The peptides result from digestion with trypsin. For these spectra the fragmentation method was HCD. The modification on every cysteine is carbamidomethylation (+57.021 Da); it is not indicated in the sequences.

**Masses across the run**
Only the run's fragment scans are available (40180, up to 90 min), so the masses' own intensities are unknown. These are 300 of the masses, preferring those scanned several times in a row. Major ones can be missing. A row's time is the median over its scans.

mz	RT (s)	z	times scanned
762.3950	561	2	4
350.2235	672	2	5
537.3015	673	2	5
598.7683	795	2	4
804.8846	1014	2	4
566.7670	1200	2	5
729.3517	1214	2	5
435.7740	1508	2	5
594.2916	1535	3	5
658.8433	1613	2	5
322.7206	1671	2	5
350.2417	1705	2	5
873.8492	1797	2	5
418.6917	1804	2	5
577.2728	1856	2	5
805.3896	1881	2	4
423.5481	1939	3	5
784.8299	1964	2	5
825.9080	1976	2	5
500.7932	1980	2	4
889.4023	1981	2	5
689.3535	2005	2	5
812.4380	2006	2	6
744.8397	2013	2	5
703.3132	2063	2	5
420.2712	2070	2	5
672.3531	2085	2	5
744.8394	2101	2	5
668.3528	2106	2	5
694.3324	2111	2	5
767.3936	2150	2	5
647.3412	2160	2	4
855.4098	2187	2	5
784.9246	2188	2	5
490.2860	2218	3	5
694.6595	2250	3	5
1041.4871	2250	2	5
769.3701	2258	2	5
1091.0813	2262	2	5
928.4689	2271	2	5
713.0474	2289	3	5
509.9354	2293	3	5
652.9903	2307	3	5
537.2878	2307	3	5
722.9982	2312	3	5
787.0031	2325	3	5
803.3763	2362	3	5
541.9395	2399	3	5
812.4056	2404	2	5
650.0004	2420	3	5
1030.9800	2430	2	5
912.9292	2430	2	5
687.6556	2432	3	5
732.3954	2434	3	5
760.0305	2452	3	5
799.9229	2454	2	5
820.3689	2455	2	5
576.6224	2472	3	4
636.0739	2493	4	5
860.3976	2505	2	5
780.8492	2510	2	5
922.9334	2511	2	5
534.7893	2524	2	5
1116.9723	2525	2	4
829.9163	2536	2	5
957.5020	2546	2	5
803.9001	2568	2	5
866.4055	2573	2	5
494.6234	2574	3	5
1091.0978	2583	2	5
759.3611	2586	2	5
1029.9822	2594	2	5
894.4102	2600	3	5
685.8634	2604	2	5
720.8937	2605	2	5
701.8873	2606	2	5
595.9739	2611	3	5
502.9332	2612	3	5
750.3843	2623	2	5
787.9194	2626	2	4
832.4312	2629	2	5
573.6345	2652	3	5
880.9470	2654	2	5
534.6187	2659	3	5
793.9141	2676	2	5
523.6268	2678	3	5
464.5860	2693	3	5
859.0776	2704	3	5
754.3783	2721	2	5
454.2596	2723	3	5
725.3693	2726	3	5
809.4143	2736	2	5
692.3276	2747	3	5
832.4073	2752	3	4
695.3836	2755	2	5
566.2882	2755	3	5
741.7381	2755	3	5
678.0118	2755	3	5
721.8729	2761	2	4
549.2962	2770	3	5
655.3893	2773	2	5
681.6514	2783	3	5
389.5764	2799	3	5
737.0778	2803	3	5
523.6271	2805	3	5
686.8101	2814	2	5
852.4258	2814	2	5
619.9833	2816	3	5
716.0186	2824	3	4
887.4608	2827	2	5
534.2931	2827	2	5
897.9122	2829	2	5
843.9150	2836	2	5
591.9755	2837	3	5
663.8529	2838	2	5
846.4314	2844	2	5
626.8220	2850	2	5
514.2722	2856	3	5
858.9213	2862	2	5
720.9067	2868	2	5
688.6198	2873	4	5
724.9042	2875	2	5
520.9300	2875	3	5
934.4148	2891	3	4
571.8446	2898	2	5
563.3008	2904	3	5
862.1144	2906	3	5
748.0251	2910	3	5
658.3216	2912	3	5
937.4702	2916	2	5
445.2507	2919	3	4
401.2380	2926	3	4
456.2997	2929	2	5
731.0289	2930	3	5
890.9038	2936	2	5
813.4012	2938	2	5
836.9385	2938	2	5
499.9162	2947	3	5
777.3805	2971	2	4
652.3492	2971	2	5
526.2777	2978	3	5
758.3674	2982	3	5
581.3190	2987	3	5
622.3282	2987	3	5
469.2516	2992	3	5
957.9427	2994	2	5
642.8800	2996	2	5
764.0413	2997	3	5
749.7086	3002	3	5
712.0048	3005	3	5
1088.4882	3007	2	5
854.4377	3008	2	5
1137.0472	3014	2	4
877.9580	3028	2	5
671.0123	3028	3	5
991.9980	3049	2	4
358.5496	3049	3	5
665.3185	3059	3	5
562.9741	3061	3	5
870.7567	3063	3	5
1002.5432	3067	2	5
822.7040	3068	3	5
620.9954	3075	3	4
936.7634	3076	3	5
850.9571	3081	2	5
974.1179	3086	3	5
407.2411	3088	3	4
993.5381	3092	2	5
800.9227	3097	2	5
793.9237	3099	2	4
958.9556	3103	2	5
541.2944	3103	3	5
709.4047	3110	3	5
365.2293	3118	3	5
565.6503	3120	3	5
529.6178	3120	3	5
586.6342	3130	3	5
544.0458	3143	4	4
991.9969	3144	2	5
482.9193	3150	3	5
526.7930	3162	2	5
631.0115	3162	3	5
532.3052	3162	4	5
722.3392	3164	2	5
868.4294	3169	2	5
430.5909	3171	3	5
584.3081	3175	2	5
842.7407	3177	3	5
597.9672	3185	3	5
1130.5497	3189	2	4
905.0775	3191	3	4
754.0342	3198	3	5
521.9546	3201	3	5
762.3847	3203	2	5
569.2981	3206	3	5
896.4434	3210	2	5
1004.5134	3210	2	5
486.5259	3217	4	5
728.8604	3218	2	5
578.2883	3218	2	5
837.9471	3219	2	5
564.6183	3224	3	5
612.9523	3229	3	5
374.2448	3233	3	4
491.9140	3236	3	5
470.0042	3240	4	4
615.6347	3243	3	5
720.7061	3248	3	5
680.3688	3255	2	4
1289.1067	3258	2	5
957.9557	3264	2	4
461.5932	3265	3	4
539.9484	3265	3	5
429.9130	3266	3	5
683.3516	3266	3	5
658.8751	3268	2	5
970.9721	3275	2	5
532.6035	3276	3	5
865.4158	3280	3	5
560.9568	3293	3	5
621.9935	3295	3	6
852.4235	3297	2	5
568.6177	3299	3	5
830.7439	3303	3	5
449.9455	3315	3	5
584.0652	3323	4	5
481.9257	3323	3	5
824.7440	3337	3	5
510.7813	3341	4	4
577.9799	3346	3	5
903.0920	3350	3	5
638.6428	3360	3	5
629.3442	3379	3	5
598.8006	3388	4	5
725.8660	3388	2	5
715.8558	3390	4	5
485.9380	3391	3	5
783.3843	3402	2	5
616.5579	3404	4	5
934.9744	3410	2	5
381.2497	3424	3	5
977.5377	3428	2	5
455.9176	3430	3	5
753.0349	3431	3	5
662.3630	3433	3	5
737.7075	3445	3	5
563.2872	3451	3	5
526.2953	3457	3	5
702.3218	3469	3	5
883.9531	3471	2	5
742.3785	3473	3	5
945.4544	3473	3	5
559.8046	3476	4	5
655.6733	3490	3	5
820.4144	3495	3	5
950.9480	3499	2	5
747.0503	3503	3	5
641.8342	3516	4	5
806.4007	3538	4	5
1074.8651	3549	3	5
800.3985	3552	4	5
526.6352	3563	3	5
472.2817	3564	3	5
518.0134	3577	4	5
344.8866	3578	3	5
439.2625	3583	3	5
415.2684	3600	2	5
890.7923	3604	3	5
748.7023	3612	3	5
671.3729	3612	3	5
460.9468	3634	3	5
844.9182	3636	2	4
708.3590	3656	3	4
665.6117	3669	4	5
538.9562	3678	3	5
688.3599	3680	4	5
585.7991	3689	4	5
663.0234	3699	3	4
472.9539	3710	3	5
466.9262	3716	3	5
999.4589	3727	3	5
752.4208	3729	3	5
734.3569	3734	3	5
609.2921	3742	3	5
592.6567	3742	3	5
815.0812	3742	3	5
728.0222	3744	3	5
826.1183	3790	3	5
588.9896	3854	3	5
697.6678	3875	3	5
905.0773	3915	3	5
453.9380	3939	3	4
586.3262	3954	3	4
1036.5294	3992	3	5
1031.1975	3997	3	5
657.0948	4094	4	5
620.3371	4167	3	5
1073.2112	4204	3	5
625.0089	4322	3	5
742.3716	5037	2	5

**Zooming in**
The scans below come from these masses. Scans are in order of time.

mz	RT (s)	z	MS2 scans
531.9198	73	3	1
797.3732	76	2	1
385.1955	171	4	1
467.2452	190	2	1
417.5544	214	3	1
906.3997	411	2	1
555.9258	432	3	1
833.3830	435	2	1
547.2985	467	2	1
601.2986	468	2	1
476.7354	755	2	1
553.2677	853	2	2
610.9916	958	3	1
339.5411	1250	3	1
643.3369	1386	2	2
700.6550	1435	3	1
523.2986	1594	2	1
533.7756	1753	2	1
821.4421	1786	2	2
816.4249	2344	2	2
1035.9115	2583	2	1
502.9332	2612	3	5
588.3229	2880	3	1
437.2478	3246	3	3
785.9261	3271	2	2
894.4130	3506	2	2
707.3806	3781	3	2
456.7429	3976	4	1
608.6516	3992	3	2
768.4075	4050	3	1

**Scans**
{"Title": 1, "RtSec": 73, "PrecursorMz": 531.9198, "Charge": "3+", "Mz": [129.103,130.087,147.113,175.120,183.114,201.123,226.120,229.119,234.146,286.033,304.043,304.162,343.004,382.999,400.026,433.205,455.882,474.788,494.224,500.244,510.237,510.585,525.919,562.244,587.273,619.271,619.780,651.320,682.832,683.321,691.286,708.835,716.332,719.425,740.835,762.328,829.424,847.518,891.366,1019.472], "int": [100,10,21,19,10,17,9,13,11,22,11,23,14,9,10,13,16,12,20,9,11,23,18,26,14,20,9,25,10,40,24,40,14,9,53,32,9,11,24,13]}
Suggested sequence: IDKAM[Oxidation]KEAEEEER
Estimated confidence: very strong, 99%
Peak assignments:
- 175.120: y1
- 201.123: a2
- 229.119: b2
- 304.162: y2
- 433.205: y3
- 455.882: y11^3
- 494.224: y12^3
- 510.237: y8^2
- 510.585: precursor-CH4SO^3
- 525.919: precursor-H2O^3
- 562.244: y4
- 587.273: y10-CH4SO^2
- 619.271: y10^2
- 651.320: y11-CH4SO^2
- 683.321: y11^2
- 691.286: y5
- 708.835: y12-CH4SO^2
- 740.835: y12^2
- 762.328: y6
- 891.366: y7
- 1019.472: y8

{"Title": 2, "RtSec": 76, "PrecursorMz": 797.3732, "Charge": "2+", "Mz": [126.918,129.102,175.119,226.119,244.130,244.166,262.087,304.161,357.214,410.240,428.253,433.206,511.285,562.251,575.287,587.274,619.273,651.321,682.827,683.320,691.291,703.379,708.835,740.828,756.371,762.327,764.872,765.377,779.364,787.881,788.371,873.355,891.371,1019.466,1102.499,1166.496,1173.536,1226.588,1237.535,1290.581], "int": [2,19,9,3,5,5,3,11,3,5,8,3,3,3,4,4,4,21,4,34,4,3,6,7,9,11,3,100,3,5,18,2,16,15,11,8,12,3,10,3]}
The same neutral mass as scan 1, in a different charge state and at about the same time. The peaks in common include that scan's y4, y5, y6, y7, y8, y10^2, y11^2 and y12^2.
Suggested sequence: IDKAM[Oxidation]KEAEEEER
Estimated confidence: very strong, 99%
Peak assignments:
- 175.119: y1
- 244.130: internal DK
- 304.161: y2
- 357.214: b3
- 410.240: b4-H2O
- 428.253: b4
- 433.206: y3
- 511.285: b5-CH4SO
- 562.251: y4
- 575.287: b5
- 587.274: y10-CH4SO^2
- 619.273: y10^2
- 651.321: y11-CH4SO^2
- 683.320: y11^2
- 691.291: y5
- 703.379: b6
- 708.835: y12-CH4SO^2
- 740.828: y12^2
- 762.327: y6
- 765.377: precursor-CH4SO^2
- 788.371: precursor-H2O^2
- 873.355: y7-H2O
- 891.371: y7
- 1019.466: y8
- 1102.499: y9-CH4SO
- 1166.496: y9
- 1173.536: y10-CH4SO
- 1226.588: b11-CH4SO
- 1237.535: y10
- 1290.581: b11

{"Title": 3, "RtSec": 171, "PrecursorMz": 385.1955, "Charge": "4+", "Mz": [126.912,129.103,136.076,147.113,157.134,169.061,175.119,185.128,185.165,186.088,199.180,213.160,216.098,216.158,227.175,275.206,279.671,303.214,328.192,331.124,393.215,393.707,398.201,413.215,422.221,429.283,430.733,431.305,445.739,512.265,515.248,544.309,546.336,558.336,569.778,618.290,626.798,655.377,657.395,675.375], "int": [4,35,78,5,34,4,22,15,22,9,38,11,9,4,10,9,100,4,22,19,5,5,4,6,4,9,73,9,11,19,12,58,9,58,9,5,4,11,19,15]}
Suggested sequence: AITNDYGQEDKKR
Estimated confidence: very strong, 99%
Peak assignments:
- 136.076: Imm-Y
- 157.134: a2
- 175.119: y1
- 185.128: b2
- 186.088: internal GQ
- 216.098: internal TN
- 216.158: y3^2
- 303.214: y2
- 331.124: internal TND
- 393.215: y6-H2O^2
- 393.707: y6-NH3^2
- 422.221: y7-NH3^2
- 430.733: y7^2
- 431.305: y3
- 512.265: y8^2
- 515.248: b5
- 546.336: y4
- 569.778: y9^2
- 626.798: y10^2
- 675.375: y5

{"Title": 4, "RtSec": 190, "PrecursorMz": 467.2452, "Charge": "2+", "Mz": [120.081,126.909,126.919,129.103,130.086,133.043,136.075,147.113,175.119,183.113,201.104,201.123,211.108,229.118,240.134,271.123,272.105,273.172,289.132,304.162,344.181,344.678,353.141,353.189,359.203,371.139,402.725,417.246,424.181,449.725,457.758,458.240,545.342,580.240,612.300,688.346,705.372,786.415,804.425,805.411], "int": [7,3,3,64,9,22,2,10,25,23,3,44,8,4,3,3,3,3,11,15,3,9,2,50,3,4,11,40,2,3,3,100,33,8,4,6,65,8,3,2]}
Suggested sequence: EVCKLER
Estimated confidence: very strong, 99%
Peak assignments:
- 133.043: Imm-C(cam)
- 175.119: y1
- 201.123: a2
- 211.108: b2-H2O
- 229.118: b2
- 273.172: y4^2
- 289.132: internal CK
- 304.162: y2
- 344.181: y5-H2O^2
- 344.678: y5-NH3^2
- 353.189: y5^2
- 371.139: b3-H2O
- 402.725: y6^2
- 417.246: y3
- 458.240: precursor-H2O^2
- 545.342: y4
- 688.346: y5-NH3
- 705.372: y5

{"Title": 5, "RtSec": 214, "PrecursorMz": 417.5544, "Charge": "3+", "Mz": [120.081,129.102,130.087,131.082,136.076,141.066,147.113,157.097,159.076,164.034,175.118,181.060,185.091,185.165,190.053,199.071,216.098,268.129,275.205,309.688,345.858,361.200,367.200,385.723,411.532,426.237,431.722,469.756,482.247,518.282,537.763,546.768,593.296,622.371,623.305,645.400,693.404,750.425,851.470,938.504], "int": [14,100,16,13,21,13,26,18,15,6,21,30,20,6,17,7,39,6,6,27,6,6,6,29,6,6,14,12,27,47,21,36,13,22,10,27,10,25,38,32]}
Suggested sequence: SQPSTGAGVYRK
Estimated confidence: very strong, 99%
Peak assignments:
- 129.102: y1-H2O
- 130.087: y1-NH3
- 136.076: Imm-Y
- 147.113: y1
- 199.071: b2-NH3
- 216.098: b2
- 345.858: y10^3
- 367.200: y7-NH3^2
- 426.237: y8^2
- 469.756: y9^2
- 518.282: y10^2
- 622.371: y5
- 693.404: y6
- 750.425: y7
- 851.470: y8
- 938.504: y9

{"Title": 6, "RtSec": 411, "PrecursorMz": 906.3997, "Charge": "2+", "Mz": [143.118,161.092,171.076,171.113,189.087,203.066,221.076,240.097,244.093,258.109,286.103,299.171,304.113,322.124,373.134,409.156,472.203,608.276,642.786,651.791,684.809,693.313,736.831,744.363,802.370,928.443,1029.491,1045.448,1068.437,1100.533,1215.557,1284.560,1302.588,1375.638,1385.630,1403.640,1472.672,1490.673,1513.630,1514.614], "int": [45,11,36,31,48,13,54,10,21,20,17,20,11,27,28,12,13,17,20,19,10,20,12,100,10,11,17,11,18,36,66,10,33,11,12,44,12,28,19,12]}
Suggested sequence: AVQDSSRPSTADSTSTSD
Estimated confidence: very strong, 99%
Peak assignments:
- 143.118: a2
- 161.092: internal ST-CO
- 171.076: internal ST-H2O
- 171.113: b2
- 189.087: internal ST
- 203.066: y2-H2O
- 221.076: y2
- 244.093: internal QD
- 299.171: b3
- 304.113: y3-H2O
- 322.124: y3
- 409.156: y4
- 472.203: internal PSTAD
- 642.786: b13-H2O^2
- 693.313: b14-H2O^2
- 736.831: b15-H2O^2
- 744.363: b7
- 928.443: b9
- 1029.491: b10
- 1068.437: y11
- 1100.533: b11
- 1215.557: b12
- 1302.588: b13
- 1375.638: a14
- 1385.630: b14-H2O
- 1403.640: b14
- 1472.672: b15-H2O
- 1490.673: b15
- 1513.630: y15

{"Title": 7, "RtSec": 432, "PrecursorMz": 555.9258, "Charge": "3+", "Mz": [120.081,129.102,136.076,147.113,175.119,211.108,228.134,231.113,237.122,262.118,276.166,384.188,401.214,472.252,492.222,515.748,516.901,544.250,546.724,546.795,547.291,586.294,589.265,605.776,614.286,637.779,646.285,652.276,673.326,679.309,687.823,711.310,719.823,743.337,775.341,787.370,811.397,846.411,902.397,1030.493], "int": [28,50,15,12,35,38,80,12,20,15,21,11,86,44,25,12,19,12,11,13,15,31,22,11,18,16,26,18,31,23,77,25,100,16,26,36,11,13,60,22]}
Suggested sequence: VQFNM[Oxidation]KDNSNAPER
Estimated confidence: very strong, 99%
Peak assignments:
- 120.081: Imm-F
- 175.119: y1
- 211.108: b2-NH3
- 228.134: b2
- 262.118: internal FN
- 384.188: y3-NH3
- 401.214: y3
- 472.252: y4
- 515.748: y9^2
- 586.294: y5
- 589.265: y10^2
- 614.286: y11-CH4SO^2
- 637.779: y11-NH3^2
- 646.285: y11^2
- 673.326: y6
- 687.823: y12-CH4SO^2
- 711.310: y12-NH3^2
- 719.823: y12^2
- 775.341: y13-NH3^2
- 787.370: y7
- 902.397: y8
- 1030.493: y9

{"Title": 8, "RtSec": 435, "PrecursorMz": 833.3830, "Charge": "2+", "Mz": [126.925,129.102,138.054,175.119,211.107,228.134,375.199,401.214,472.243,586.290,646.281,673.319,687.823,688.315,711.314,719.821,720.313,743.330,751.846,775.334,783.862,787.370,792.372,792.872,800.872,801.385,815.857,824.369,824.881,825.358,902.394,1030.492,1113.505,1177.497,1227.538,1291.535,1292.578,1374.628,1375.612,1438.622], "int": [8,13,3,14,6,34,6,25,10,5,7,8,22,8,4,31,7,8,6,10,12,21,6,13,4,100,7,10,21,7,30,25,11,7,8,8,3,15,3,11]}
The same neutral mass as scan 7, in a different charge state and at about the same time. The peaks in common include scan 7's y4, y5, y6, y7, y8, y9, y11^2 and y12^2.
Suggested sequence: VQFNM[Oxidation]KDNSNAPER
Estimated confidence: very strong, 99%
Peak assignments:
- 175.119: y1
- 211.107: b2-NH3
- 228.134: b2
- 375.199: b3
- 401.214: y3
- 472.243: y4
- 586.290: y5
- 646.281: y11^2
- 673.319: y6
- 687.823: y12-CH4SO^2
- 711.314: y12-NH3^2
- 719.821: y12^2
- 751.846: y13-CH4SO^2
- 775.334: y13-NH3^2
- 783.862: y13^2
- 787.370: y7
- 801.385: precursor-CH4SO^2
- 824.369: precursor-H2O^2
- 824.881: precursor-NH3^2
- 902.394: y8
- 1030.492: y9
- 1177.497: b10-NH3
- 1374.628: y12-CH4SO
- 1438.622: y12

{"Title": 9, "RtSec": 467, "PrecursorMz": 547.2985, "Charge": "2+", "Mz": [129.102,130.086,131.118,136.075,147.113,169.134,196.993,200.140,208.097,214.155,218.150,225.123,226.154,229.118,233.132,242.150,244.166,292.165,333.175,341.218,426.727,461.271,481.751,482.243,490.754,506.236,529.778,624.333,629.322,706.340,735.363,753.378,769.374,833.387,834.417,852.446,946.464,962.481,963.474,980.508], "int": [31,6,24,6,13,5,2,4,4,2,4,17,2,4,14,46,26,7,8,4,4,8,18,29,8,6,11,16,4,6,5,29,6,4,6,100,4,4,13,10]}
Suggested sequence: IQVEYKGEK
Estimated confidence: very strong, 99%
Peak assignments:
- 129.102: y1-H2O
- 130.086: y1-NH3
- 136.075: Imm-Y
- 147.113: y1
- 214.155: a2
- 225.123: b2-NH3
- 229.118: internal VE
- 242.150: b2
- 292.165: internal YK
- 333.175: y3
- 341.218: b3
- 426.727: y7^2
- 461.271: y4
- 481.751: y8-H2O^2
- 482.243: y8-NH3^2
- 490.754: y8^2
- 624.333: y5
- 735.363: y6-H2O
- 753.378: y6
- 852.446: y7
- 963.474: y8-NH3
- 980.508: y8

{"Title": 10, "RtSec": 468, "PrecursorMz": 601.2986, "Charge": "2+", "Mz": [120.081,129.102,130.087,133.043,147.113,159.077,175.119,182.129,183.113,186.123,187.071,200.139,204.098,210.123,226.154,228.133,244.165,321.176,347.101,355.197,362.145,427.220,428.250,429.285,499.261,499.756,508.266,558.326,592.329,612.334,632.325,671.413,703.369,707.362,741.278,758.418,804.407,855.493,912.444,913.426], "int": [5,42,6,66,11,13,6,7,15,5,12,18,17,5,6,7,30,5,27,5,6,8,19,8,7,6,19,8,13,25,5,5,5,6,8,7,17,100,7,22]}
Suggested sequence: DACPSLEGKPK
Estimated confidence: very strong, 99%
Peak assignments:
- 129.102: y1-H2O
- 130.087: y1-NH3
- 133.043: Imm-C(cam)
- 147.113: y1
- 159.077: a2
- 186.123: internal GK
- 187.071: b2
- 226.154: y2-H2O
- 244.165: y2
- 347.101: b3
- 427.220: internal PSLE
- 428.250: y8^2
- 429.285: y4
- 499.261: y9-H2O^2
- 499.756: y9-NH3^2
- 508.266: y9^2
- 558.326: y5
- 612.334: internal PSLEGK
- 671.413: y6
- 855.493: y8

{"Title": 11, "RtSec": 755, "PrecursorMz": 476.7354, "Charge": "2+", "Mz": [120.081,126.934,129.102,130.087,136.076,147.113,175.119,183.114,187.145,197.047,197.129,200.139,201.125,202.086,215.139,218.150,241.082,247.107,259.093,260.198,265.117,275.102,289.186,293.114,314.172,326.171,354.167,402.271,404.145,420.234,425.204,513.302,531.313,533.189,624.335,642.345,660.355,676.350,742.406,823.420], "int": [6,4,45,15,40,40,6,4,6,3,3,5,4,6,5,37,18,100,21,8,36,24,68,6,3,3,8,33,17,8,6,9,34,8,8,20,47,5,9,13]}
Suggested sequence: EYEEIAAK
Estimated confidence: very strong, 99%
Peak assignments:
- 129.102: y1-H2O
- 130.087: y1-NH3
- 136.076: Imm-Y
- 147.113: y1
- 200.139: y2-H2O
- 201.125: y2-NH3
- 218.150: y2
- 241.082: internal EE-H2O
- 259.093: internal EE
- 265.117: a2
- 275.102: b2-H2O
- 289.186: y3
- 293.114: b2
- 314.172: internal EIA
- 402.271: y4
- 404.145: b3-H2O
- 513.302: y5-H2O
- 531.313: y5
- 533.189: b4-H2O
- 642.345: y6-H2O
- 660.355: y6
- 823.420: y7

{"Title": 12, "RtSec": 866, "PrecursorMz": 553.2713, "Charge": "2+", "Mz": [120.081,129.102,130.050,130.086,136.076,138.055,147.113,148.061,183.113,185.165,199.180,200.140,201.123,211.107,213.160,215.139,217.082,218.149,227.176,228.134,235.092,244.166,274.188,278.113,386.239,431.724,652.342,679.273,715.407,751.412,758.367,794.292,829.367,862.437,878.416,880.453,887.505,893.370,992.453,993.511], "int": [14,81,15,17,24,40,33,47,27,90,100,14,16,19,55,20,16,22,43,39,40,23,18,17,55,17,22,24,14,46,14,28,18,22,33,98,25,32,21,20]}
Suggested sequence: LNADKTDLSE
Estimated confidence: very strong, 99%
Peak assignments:
- 130.050: y1-H2O
- 148.061: y1
- 200.140: a2
- 211.107: b2-NH3
- 217.082: y2-H2O
- 228.134: b2
- 235.092: y2
- 758.367: b7
- 878.416: y8
- 992.453: y9

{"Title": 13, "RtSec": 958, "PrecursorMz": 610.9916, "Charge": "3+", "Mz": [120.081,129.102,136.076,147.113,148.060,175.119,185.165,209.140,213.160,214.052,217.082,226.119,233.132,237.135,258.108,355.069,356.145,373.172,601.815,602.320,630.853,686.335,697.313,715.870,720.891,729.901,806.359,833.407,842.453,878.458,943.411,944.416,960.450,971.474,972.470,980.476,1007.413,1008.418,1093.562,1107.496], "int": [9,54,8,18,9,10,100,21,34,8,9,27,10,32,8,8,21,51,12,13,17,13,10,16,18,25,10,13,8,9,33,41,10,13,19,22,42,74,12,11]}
Suggested sequence: HVETTEKKPPLPTPQE
Estimated confidence: strong, 90%
Peak assignments:
- 148.060: y1
- 209.140: a2
- 237.135: b2
- 258.108: y2-H2O
- 356.145: y3-NH3
- 373.172: y3
- 630.853: b11^2
- 697.313: b6
- 720.891: b13-H2O^2
- 729.901: b13^2
- 842.453: b15^2
- 878.458: y8

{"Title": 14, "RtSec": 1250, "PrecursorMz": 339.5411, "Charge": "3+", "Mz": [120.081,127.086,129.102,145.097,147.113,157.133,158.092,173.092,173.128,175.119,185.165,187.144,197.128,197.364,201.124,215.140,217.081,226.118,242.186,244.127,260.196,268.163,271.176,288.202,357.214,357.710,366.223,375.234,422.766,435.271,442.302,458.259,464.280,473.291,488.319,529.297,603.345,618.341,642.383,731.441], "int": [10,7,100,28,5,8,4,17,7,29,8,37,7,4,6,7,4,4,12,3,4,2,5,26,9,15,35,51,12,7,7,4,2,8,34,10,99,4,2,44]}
Suggested sequence: ATLKDISLR
Estimated confidence: very strong, 99%
Peak assignments:
- 145.097: a2
- 158.092: y1-NH3
- 173.092: b2
- 173.128: internal IS-CO
- 175.119: y1
- 187.144: internal TL-CO
- 197.128: internal TL-H2O
- 201.124: internal IS
- 215.140: internal TL
- 242.186: internal LK
- 244.127: internal KD
- 268.163: b3-H2O
- 271.176: y2-NH3
- 288.202: y2
- 357.214: y6-H2O^2
- 357.710: y6-NH3^2
- 366.223: y6^2
- 375.234: y3
- 422.766: y7^2
- 458.259: internal TLKD
- 464.280: y8-H2O^2
- 473.291: y8^2
- 488.319: y4
- 529.297: b5
- 603.345: y5
- 642.383: b6
- 731.441: y6

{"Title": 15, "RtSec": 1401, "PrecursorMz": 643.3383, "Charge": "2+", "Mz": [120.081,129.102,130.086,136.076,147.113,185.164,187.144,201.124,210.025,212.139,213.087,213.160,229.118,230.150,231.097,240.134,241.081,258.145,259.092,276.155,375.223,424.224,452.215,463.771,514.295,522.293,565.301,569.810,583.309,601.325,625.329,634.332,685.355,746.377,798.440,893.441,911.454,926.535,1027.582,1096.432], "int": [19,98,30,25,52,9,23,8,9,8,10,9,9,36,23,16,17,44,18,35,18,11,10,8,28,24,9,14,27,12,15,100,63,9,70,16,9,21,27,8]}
Suggested sequence: EETKIYFVEK
Estimated confidence: very strong, 99%
Peak assignments:
- 120.081: Imm-F
- 129.102: y1-H2O
- 130.086: y1-NH3
- 136.076: Imm-Y
- 147.113: y1
- 201.124: internal VE-CO
- 212.139: internal TK-H2O
- 229.118: internal VE
- 230.150: internal TK
- 231.097: a2
- 241.081: b2-H2O
- 258.145: y2-H2O
- 259.092: b2
- 276.155: y2
- 375.223: y3
- 424.224: internal IYF
- 463.771: y7^2
- 514.295: y8^2
- 522.293: y4
- 569.810: y9-H2O^2
- 583.309: b5-H2O
- 601.325: b5
- 634.332: precursor-H2O^2
- 685.355: y5
- 746.377: b6-H2O
- 798.440: y6
- 893.441: b7-H2O
- 911.454: b7
- 926.535: y7
- 1027.582: y8

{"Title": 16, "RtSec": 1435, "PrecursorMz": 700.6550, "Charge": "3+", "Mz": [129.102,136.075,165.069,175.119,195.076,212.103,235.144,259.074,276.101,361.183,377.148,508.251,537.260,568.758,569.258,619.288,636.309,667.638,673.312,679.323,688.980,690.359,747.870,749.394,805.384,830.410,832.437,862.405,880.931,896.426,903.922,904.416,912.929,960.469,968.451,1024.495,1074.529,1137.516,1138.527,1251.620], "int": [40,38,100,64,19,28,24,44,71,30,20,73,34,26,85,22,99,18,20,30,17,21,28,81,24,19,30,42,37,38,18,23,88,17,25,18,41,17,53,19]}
Suggested sequence: M[Oxidation]QTNDDKINQM[Oxidation]IQFADR
Estimated confidence: very strong, 99%
Peak assignments:
- 175.119: y1
- 212.103: b2-CH4SO
- 259.074: b2-NH3
- 276.101: b2
- 361.183: y3
- 377.148: b3
- 508.251: y4
- 619.288: y5-NH3
- 636.309: y5
- 679.323: precursor-CH4SO^3
- 690.359: y11^2
- 747.870: y12^2
- 749.394: y6
- 805.384: y13^2
- 830.410: y14-CH4SO^2
- 862.405: y14^2
- 880.931: y15-CH4SO^2
- 896.426: y7
- 903.922: y15-H2O^2
- 904.416: y15-NH3^2
- 912.929: y15^2
- 968.451: y16-NH3^2
- 1024.495: y8
- 1074.529: y9-CH4SO
- 1138.527: y9
- 1251.620: y10

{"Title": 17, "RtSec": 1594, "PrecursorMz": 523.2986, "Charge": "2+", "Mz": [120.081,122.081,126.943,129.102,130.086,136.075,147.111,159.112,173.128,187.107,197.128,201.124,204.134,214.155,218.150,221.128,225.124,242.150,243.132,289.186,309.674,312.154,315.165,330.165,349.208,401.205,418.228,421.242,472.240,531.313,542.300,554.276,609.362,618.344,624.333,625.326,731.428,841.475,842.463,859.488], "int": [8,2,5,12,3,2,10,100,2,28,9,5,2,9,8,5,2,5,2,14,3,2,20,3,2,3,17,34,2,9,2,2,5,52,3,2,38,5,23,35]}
Suggested sequence: SVQISLEAAK
Estimated confidence: very strong, 99%
Peak assignments:
- 129.102: y1-H2O
- 130.086: y1-NH3
- 147.111: y1
- 159.112: a2
- 187.107: b2
- 201.124: y2-NH3
- 214.155: internal QI-CO
- 218.150: y2
- 225.124: internal LE-H2O
- 242.150: internal QI
- 243.132: internal LE
- 289.186: y3
- 309.674: y6^2
- 312.154: internal SLE-H2O
- 315.165: b3
- 330.165: internal SLE
- 401.205: y4-NH3
- 418.228: y4
- 421.242: y8-H2O^2
- 531.313: y5
- 618.344: y6
- 731.428: y7
- 841.475: y8-H2O
- 842.463: y8-NH3
- 859.488: y8

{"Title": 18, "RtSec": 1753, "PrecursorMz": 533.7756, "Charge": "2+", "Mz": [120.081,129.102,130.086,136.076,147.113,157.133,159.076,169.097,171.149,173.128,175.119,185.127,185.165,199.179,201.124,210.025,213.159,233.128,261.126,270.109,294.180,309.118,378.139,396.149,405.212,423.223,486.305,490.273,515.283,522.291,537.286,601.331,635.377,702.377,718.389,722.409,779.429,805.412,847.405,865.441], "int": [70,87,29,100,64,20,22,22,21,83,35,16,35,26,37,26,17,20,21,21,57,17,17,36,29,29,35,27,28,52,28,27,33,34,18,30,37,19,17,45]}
Suggested sequence: EGTGSLVEFK
Estimated confidence: very strong, 99%
Peak assignments:
- 120.081: Imm-F
- 129.102: y1-H2O
- 130.086: y1-NH3
- 147.113: y1
- 159.076: a2
- 270.109: b3-H2O
- 294.180: y2
- 405.212: y3-H2O
- 423.223: y3
- 522.291: y4
- 635.377: y5
- 722.409: y6
- 779.429: y7

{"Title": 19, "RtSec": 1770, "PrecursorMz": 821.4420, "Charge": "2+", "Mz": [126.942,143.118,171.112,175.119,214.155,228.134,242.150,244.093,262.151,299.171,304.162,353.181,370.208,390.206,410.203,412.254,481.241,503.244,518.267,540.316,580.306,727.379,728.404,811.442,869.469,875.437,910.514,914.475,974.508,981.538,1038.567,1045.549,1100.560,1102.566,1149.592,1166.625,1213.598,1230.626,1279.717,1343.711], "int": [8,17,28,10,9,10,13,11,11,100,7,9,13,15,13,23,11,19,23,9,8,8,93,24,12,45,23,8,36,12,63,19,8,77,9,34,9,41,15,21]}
Suggested sequence: no peptide assigned

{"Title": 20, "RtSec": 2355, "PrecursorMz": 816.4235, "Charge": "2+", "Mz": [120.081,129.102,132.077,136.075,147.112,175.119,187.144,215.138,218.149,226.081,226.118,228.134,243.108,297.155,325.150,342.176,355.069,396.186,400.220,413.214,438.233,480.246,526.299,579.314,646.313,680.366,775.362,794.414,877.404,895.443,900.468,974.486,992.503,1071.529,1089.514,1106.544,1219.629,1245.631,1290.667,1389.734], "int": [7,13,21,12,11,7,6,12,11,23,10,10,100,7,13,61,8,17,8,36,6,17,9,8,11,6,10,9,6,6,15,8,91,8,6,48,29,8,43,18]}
Suggested sequence: NQVALNPTNTVFDAK
Estimated confidence: very strong, 99%
Peak assignments:
- 120.081: Imm-F
- 129.102: y1-H2O
- 147.112: y1
- 218.149: y2
- 226.081: b2-NH3
- 228.134: internal QV
- 243.108: b2
- 325.150: b3-NH3
- 342.176: b3
- 396.186: b4-NH3
- 413.214: b4
- 480.246: y4
- 526.299: b5
- 579.314: y5
- 680.366: y6
- 794.414: y7
- 895.443: y8
- 974.486: y9-H2O
- 992.503: y9
- 1089.514: y10-NH3
- 1106.544: y10
- 1219.629: y11
- 1290.667: y12
- 1389.734: y13

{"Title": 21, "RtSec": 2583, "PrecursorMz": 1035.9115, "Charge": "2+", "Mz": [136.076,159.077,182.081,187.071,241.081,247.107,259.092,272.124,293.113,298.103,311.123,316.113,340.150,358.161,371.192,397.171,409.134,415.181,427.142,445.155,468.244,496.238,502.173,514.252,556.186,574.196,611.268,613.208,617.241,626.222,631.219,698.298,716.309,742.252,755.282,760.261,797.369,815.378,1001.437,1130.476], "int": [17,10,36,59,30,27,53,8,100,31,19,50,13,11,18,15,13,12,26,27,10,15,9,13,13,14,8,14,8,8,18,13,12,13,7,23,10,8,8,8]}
Suggested sequence: EEVGVDSVDAEGEEEGEEY
Estimated confidence: very strong, 99%
Peak assignments:
- 136.076: Imm-Y
- 159.077: internal DA-CO
- 182.081: y1
- 187.071: internal DA
- 241.081: b2-H2O
- 259.092: b2
- 272.124: internal GVD
- 293.113: y2-H2O
- 298.103: internal DAE-H2O
- 311.123: y2
- 316.113: internal DAE
- 340.150: b3-H2O
- 358.161: b3
- 371.192: internal VGVD
- 397.171: b4-H2O
- 415.181: b4
- 445.155: internal EGEE
- 496.238: b5-H2O
- 514.252: b5
- 611.268: b6-H2O
- 698.298: b7-H2O
- 716.309: b7
- 797.369: b8-H2O
- 815.378: b8
- 1001.437: b10
- 1130.476: b11

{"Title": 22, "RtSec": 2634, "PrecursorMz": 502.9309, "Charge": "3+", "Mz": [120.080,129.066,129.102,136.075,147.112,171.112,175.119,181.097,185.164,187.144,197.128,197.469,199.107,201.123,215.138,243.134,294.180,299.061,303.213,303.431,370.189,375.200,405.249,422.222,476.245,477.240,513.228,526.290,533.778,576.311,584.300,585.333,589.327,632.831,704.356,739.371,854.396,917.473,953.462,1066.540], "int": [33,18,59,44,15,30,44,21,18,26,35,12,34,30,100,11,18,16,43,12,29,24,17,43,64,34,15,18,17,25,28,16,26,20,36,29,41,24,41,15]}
Suggested sequence: EIPTIVDYGTDKR
Estimated confidence: very strong, 99%
Peak assignments:
- 136.075: Imm-Y
- 171.112: internal PT-CO
- 175.119: y1
- 181.097: internal PT-H2O
- 199.107: internal PT
- 215.138: a2
- 243.134: b2
- 303.213: y2
- 370.189: y6^2
- 422.222: y11^3
- 477.240: y8^2
- 533.778: y9^2
- 576.311: y5
- 584.300: y10^2
- 632.831: y11^2
- 739.371: y6
- 854.396: y7
- 953.462: y8
- 1066.540: y9

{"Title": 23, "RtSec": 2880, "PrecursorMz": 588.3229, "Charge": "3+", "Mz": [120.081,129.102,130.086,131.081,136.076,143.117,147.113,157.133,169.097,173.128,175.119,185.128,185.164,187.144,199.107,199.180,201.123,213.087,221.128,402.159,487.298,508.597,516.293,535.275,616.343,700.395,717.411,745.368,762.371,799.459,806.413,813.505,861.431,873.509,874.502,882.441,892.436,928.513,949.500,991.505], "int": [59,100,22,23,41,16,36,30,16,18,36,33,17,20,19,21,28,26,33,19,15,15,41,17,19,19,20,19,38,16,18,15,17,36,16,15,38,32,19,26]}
Suggested sequence: DM[Oxidation]KQTVAVGVIKDVDK via the M+1 peak
Estimated confidence: weak, 60%
Peak assignments:
- 129.102: y1-H2O
- 130.086: y1-NH3
- 147.113: y1
- 700.395: y6-NH3
- 717.411: y6
- 799.459: y7-NH3
- 873.509: y8

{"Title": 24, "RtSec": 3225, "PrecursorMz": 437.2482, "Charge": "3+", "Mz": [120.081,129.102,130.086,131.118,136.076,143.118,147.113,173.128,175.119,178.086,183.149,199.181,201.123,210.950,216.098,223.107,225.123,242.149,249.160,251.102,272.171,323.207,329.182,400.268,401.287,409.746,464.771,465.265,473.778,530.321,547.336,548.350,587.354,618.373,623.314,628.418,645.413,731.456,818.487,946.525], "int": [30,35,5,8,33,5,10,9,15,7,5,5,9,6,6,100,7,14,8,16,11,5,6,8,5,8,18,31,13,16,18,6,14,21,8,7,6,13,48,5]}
Suggested sequence: SYIQSLAFKPR
Estimated confidence: very strong, 99%
Peak assignments:
- 120.081: Imm-F
- 136.076: Imm-Y
- 173.128: internal SL-CO
- 175.119: y1
- 201.123: internal SL
- 216.098: internal QS
- 223.107: a2
- 242.149: internal IQ
- 251.102: b2
- 272.171: y2
- 329.182: internal IQS
- 400.268: y3
- 409.746: y7^2
- 464.771: y8-H2O^2
- 465.265: y8-NH3^2
- 473.778: y8^2
- 530.321: y9^2
- 547.336: y4
- 618.373: y5
- 731.456: y6
- 818.487: y7

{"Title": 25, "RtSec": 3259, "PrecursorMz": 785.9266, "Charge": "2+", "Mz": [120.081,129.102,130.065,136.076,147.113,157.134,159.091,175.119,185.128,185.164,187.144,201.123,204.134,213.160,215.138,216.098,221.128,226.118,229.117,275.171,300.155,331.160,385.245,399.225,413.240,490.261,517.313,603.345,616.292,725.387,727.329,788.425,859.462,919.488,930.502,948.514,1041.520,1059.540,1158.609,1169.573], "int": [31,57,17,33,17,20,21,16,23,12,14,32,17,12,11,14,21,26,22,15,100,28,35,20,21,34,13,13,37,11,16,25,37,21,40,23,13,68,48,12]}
Suggested sequence: LADIVEAANAITNAGK
Estimated confidence: very strong, 99%
Peak assignments:
- 129.102: y1-H2O
- 147.113: y1
- 157.134: a2
- 185.128: b2
- 185.164: internal IV-CO
- 187.144: internal IT-CO
- 201.123: internal DI-CO
- 204.134: y2
- 213.160: internal IV
- 215.138: internal IT
- 216.098: internal TN
- 229.117: internal DI
- 275.171: y3
- 300.155: b3
- 385.245: a4
- 399.225: internal ADIV
- 413.240: b4
- 490.261: y5
- 603.345: y6
- 788.425: y8
- 859.462: y9
- 930.502: y10
- 1059.540: y11
- 1158.609: y12

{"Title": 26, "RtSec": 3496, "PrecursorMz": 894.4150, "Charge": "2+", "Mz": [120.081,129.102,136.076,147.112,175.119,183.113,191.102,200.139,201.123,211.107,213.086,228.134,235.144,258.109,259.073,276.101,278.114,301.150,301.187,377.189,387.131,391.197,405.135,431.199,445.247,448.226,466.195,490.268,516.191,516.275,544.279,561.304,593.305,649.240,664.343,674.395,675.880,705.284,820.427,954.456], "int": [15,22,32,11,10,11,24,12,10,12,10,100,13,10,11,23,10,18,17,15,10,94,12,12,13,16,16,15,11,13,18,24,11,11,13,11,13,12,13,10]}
Suggested sequence: LNYVALDFEQEM[Oxidation]QTA
Estimated confidence: very strong, 99%
Peak assignments:
- 120.081: Imm-F
- 136.076: Imm-Y
- 191.102: y2
- 200.139: a2
- 211.107: b2-NH3
- 228.134: b2
- 258.109: internal EQ
- 276.101: internal M[Oxidation]Q
- 278.114: internal NY
- 301.150: y3-H2O
- 391.197: b3
- 466.195: y4
- 490.268: b4
- 544.279: b5-NH3
- 561.304: b5
- 674.395: b6
- 705.284: y6-H2O

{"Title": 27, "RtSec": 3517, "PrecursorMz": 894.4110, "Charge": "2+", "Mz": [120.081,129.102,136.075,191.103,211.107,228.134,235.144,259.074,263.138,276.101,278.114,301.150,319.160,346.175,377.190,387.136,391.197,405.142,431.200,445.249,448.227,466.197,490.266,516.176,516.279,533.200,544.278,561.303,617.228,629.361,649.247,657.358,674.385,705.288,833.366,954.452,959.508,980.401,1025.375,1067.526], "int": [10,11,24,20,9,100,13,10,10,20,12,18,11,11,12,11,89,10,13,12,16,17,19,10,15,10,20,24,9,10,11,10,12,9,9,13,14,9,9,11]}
The same precursor as scan 26 and at about the same time. Recurring here: that scan's b2, b3, b4, b5, b6, y2 and y4.
Suggested sequence: LNYVALDFEQEM[Oxidation]QTA
Estimated confidence: very strong, 99%
Peak assignments:
- 120.081: Imm-F
- 136.075: Imm-Y
- 191.103: y2
- 211.107: b2-NH3
- 228.134: b2
- 235.144: internal YV-CO
- 263.138: internal YV
- 276.101: internal M[Oxidation]Q
- 278.114: internal NY
- 301.150: y3-H2O
- 319.160: y3
- 387.136: internal QEM[Oxidation]-H2O
- 391.197: b3
- 405.142: internal QEM[Oxidation]
- 466.197: y4
- 490.266: b4
- 533.200: internal QEM[Oxidation]Q
- 544.278: b5-NH3
- 561.303: b5
- 657.358: b6-NH3
- 674.385: b6
- 705.288: y6-H2O

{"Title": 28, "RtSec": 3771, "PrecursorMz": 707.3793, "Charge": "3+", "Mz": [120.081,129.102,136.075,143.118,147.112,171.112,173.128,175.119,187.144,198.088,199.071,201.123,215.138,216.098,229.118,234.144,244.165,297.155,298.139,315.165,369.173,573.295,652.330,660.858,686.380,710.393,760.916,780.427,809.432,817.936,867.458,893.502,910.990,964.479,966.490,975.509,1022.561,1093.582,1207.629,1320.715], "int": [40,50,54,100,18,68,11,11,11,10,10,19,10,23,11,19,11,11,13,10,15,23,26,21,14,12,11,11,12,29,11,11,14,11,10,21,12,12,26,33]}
Suggested sequence: AVESVNTVLNAELKGFDVSK
Estimated confidence: very strong, 99%
Peak assignments:
- 120.081: Imm-F
- 129.102: y1-H2O
- 143.118: a2
- 147.112: y1
- 171.112: b2
- 173.128: internal TV-CO
- 198.088: internal NT-H2O
- 201.123: internal TV
- 216.098: internal NT
- 229.118: internal VE
- 234.144: y2
- 297.155: internal VNT-H2O
- 315.165: internal VNT
- 369.173: b4-H2O
- 652.330: y6
- 660.858: y12^2
- 710.393: y13^2
- 760.916: y14^2
- 780.427: y7
- 809.432: y15-NH3^2
- 817.936: y15^2
- 893.502: y8
- 910.990: y17^2
- 975.509: y18^2
- 1022.561: y9
- 1093.582: y10
- 1207.629: y11
- 1320.715: y12

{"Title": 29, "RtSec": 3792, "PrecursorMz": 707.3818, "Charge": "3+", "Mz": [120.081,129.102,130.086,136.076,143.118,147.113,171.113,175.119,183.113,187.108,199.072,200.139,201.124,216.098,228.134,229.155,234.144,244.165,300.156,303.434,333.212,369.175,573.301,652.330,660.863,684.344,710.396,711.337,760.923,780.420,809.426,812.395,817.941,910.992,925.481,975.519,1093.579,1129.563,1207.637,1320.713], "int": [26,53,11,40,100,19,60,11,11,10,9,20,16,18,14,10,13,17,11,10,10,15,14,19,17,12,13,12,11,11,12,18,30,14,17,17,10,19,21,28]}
Same precursor as scan 28 and at about the same time. Recurring here: that scan's y11, y12, y12^2, y13^2, y14^2, y15^2, y17^2 and y18^2.
Suggested sequence: AVESVNTVLNAELKGFDVSK
Estimated confidence: very strong, 99%
Peak assignments:
- 120.081: Imm-F
- 129.102: y1-H2O
- 130.086: y1-NH3
- 143.118: a2
- 147.113: y1
- 171.113: b2
- 183.113: internal TV-H2O
- 187.108: internal SV
- 200.139: internal LN-CO
- 201.124: internal TV
- 216.098: internal NT
- 228.134: internal LN
- 234.144: y2
- 300.156: b3
- 333.212: y3
- 369.175: b4-H2O
- 652.330: y6
- 660.863: y12^2
- 710.396: y13^2
- 760.923: y14^2
- 780.420: y7
- 809.426: y15-NH3^2
- 817.941: y15^2
- 910.992: y17^2
- 975.519: y18^2
- 1093.579: y10
- 1207.637: y11
- 1320.713: y12

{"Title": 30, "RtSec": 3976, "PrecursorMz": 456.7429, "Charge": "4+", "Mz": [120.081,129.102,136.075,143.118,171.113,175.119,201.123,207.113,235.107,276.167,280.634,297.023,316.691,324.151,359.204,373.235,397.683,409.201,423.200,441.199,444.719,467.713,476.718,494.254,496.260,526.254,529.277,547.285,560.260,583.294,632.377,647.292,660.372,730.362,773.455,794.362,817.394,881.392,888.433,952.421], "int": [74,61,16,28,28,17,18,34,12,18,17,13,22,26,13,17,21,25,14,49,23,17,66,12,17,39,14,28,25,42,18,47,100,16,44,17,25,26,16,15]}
Suggested sequence: VGFKDIIVASFSHM[Oxidation]TR
Estimated confidence: very strong, 99%
Peak assignments:
- 120.081: Imm-F
- 129.102: a2
- 143.118: internal VA-CO
- 171.113: internal VA
- 175.119: y1
- 207.113: internal SF-CO
- 235.107: internal SF
- 276.167: y2
- 280.634: y4^2
- 324.151: y5^2
- 359.204: y3-CH4SO
- 397.683: y6^2
- 409.201: y7-CH4SO^2
- 423.200: y3
- 441.199: y7^2
- 444.719: y8-CH4SO^2
- 467.713: y8-H2O^2
- 476.718: y8^2
- 494.254: y9-CH4SO^2
- 496.260: y4-CH4SO
- 526.254: y9^2
- 529.277: b5-H2O
- 547.285: b5
- 560.260: y4
- 583.294: y5-CH4SO
- 632.377: a6
- 647.292: y5
- 660.372: b6
- 730.362: y6-CH4SO
- 773.455: b7
- 794.362: y6
- 817.394: y7-CH4SO
- 881.392: y7
- 888.433: y8-CH4SO
- 952.421: y8

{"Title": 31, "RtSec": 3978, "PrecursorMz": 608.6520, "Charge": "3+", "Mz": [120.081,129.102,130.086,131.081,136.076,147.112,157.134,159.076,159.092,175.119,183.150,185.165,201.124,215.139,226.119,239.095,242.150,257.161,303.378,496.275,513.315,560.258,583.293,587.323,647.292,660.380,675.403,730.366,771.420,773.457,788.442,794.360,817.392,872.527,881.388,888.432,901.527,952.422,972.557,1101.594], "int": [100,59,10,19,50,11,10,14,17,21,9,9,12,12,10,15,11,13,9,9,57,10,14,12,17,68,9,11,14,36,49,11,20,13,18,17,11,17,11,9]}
Same neutral mass as scan 30, in a different charge state and at about the same time. Recurring here: that scan's b6, b7, y1, y4, y5, y6, y7 and y8.
Suggested sequence: VGFKDIIVASFSHM[Oxidation]TR
Estimated confidence: very strong, 98%
Peak assignments:
- 120.081: Imm-F
- 129.102: a2
- 175.119: y1
- 560.258: y4
- 583.293: y5-CH4SO
- 587.323: precursor-CH4SO^3
- 647.292: y5
- 660.380: b6
- 730.366: y6-CH4SO
- 773.457: b7
- 794.360: y6
- 817.392: y7-CH4SO
- 872.527: b8
- 881.388: y7
- 888.432: y8-CH4SO
- 952.422: y8
Likely also present: SAYDATLEALQFPQIR (3+), giving b2 159.076, y4 513.315, y6 788.442, y7 901.527, y8 972.557

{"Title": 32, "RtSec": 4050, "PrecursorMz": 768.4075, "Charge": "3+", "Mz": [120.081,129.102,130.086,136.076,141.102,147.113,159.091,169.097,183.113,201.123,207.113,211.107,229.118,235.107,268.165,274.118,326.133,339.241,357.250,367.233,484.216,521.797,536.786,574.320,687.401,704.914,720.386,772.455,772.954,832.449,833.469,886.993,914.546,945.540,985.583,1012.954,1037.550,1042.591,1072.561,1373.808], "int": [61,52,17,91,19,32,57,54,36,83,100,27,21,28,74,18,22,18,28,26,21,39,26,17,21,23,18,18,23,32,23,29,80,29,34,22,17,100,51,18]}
Suggested sequence: EVDWNN[Deamidated]GIFLQAPGKFQPLK via the M+1 peak
Estimated confidence: moderate, 65%
Competing matches: EVDWNNGIFLQAPGKFQPLK via the M+2 peak [very weak, 15%]; EVDWN[Deamidated]NGIFLQAPGKFQPLK via the M+1 peak [very weak, 10%]
Peak assignments for the first candidate:
- 120.081: Imm-F
- 129.102: y1-H2O
- 130.086: y1-NH3
- 147.113: y1
- 159.091: Imm-W
- 201.123: a2
- 211.107: b2-H2O
- 229.118: b2
- 326.133: b3-H2O
- 339.241: y3-H2O
- 357.250: y3
- 687.401: y12^2
- 772.455: y14^2
- 772.954: y14^2 iso1
- 886.993: y16^2
- 914.546: y8
- 985.583: y9
- 1037.550: y18^2

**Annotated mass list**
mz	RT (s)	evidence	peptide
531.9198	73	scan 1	IDKAM[Oxidation]KEAEEEER
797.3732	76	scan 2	IDKAM[Oxidation]KEAEEEER
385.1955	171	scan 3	AITNDYGQEDKKR
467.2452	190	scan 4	EVCKLER
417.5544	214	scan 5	SQPSTGAGVYRK
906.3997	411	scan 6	AVQDSSRPSTADSTSTSD
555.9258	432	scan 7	VQFNM[Oxidation]KDNSNAPER
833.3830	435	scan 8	VQFNM[Oxidation]KDNSNAPER
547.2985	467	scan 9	IQVEYKGEK
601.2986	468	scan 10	DACPSLEGKPK
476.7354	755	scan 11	EYEEIAAK
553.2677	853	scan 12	LNADKTDLSE
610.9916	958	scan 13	HVETTEKKPPLPTPQE
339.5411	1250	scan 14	ATLKDISLR
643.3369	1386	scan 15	EETKIYFVEK
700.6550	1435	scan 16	M[Oxidation]QTNDDKINQM[Oxidation]IQFADR
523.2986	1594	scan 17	SVQISLEAAK
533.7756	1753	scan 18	EGTGSLVEFK
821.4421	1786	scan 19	unlabelled
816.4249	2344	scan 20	NQVALNPTNTVFDAK
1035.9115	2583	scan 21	EEVGVDSVDAEGEEEGEEY
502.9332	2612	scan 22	EIPTIVDYGTDKR
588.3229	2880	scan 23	DM[Oxidation]KQTVAVGVIKDVDK via the M+1 peak (uncertain)
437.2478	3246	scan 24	SYIQSLAFKPR
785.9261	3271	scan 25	LADIVEAANAITNAGK
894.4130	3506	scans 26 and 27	LNYVALDFEQEM[Oxidation]QTA
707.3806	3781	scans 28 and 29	AVESVNTVLNAELKGFDVSK
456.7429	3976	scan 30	VGFKDIIVASFSHM[Oxidation]TR
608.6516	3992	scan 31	VGFKDIIVASFSHM[Oxidation]TR
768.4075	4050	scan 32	EVDWNN[Deamidated]GIFLQAPGKFQPLK via the M+1 peak (uncertain)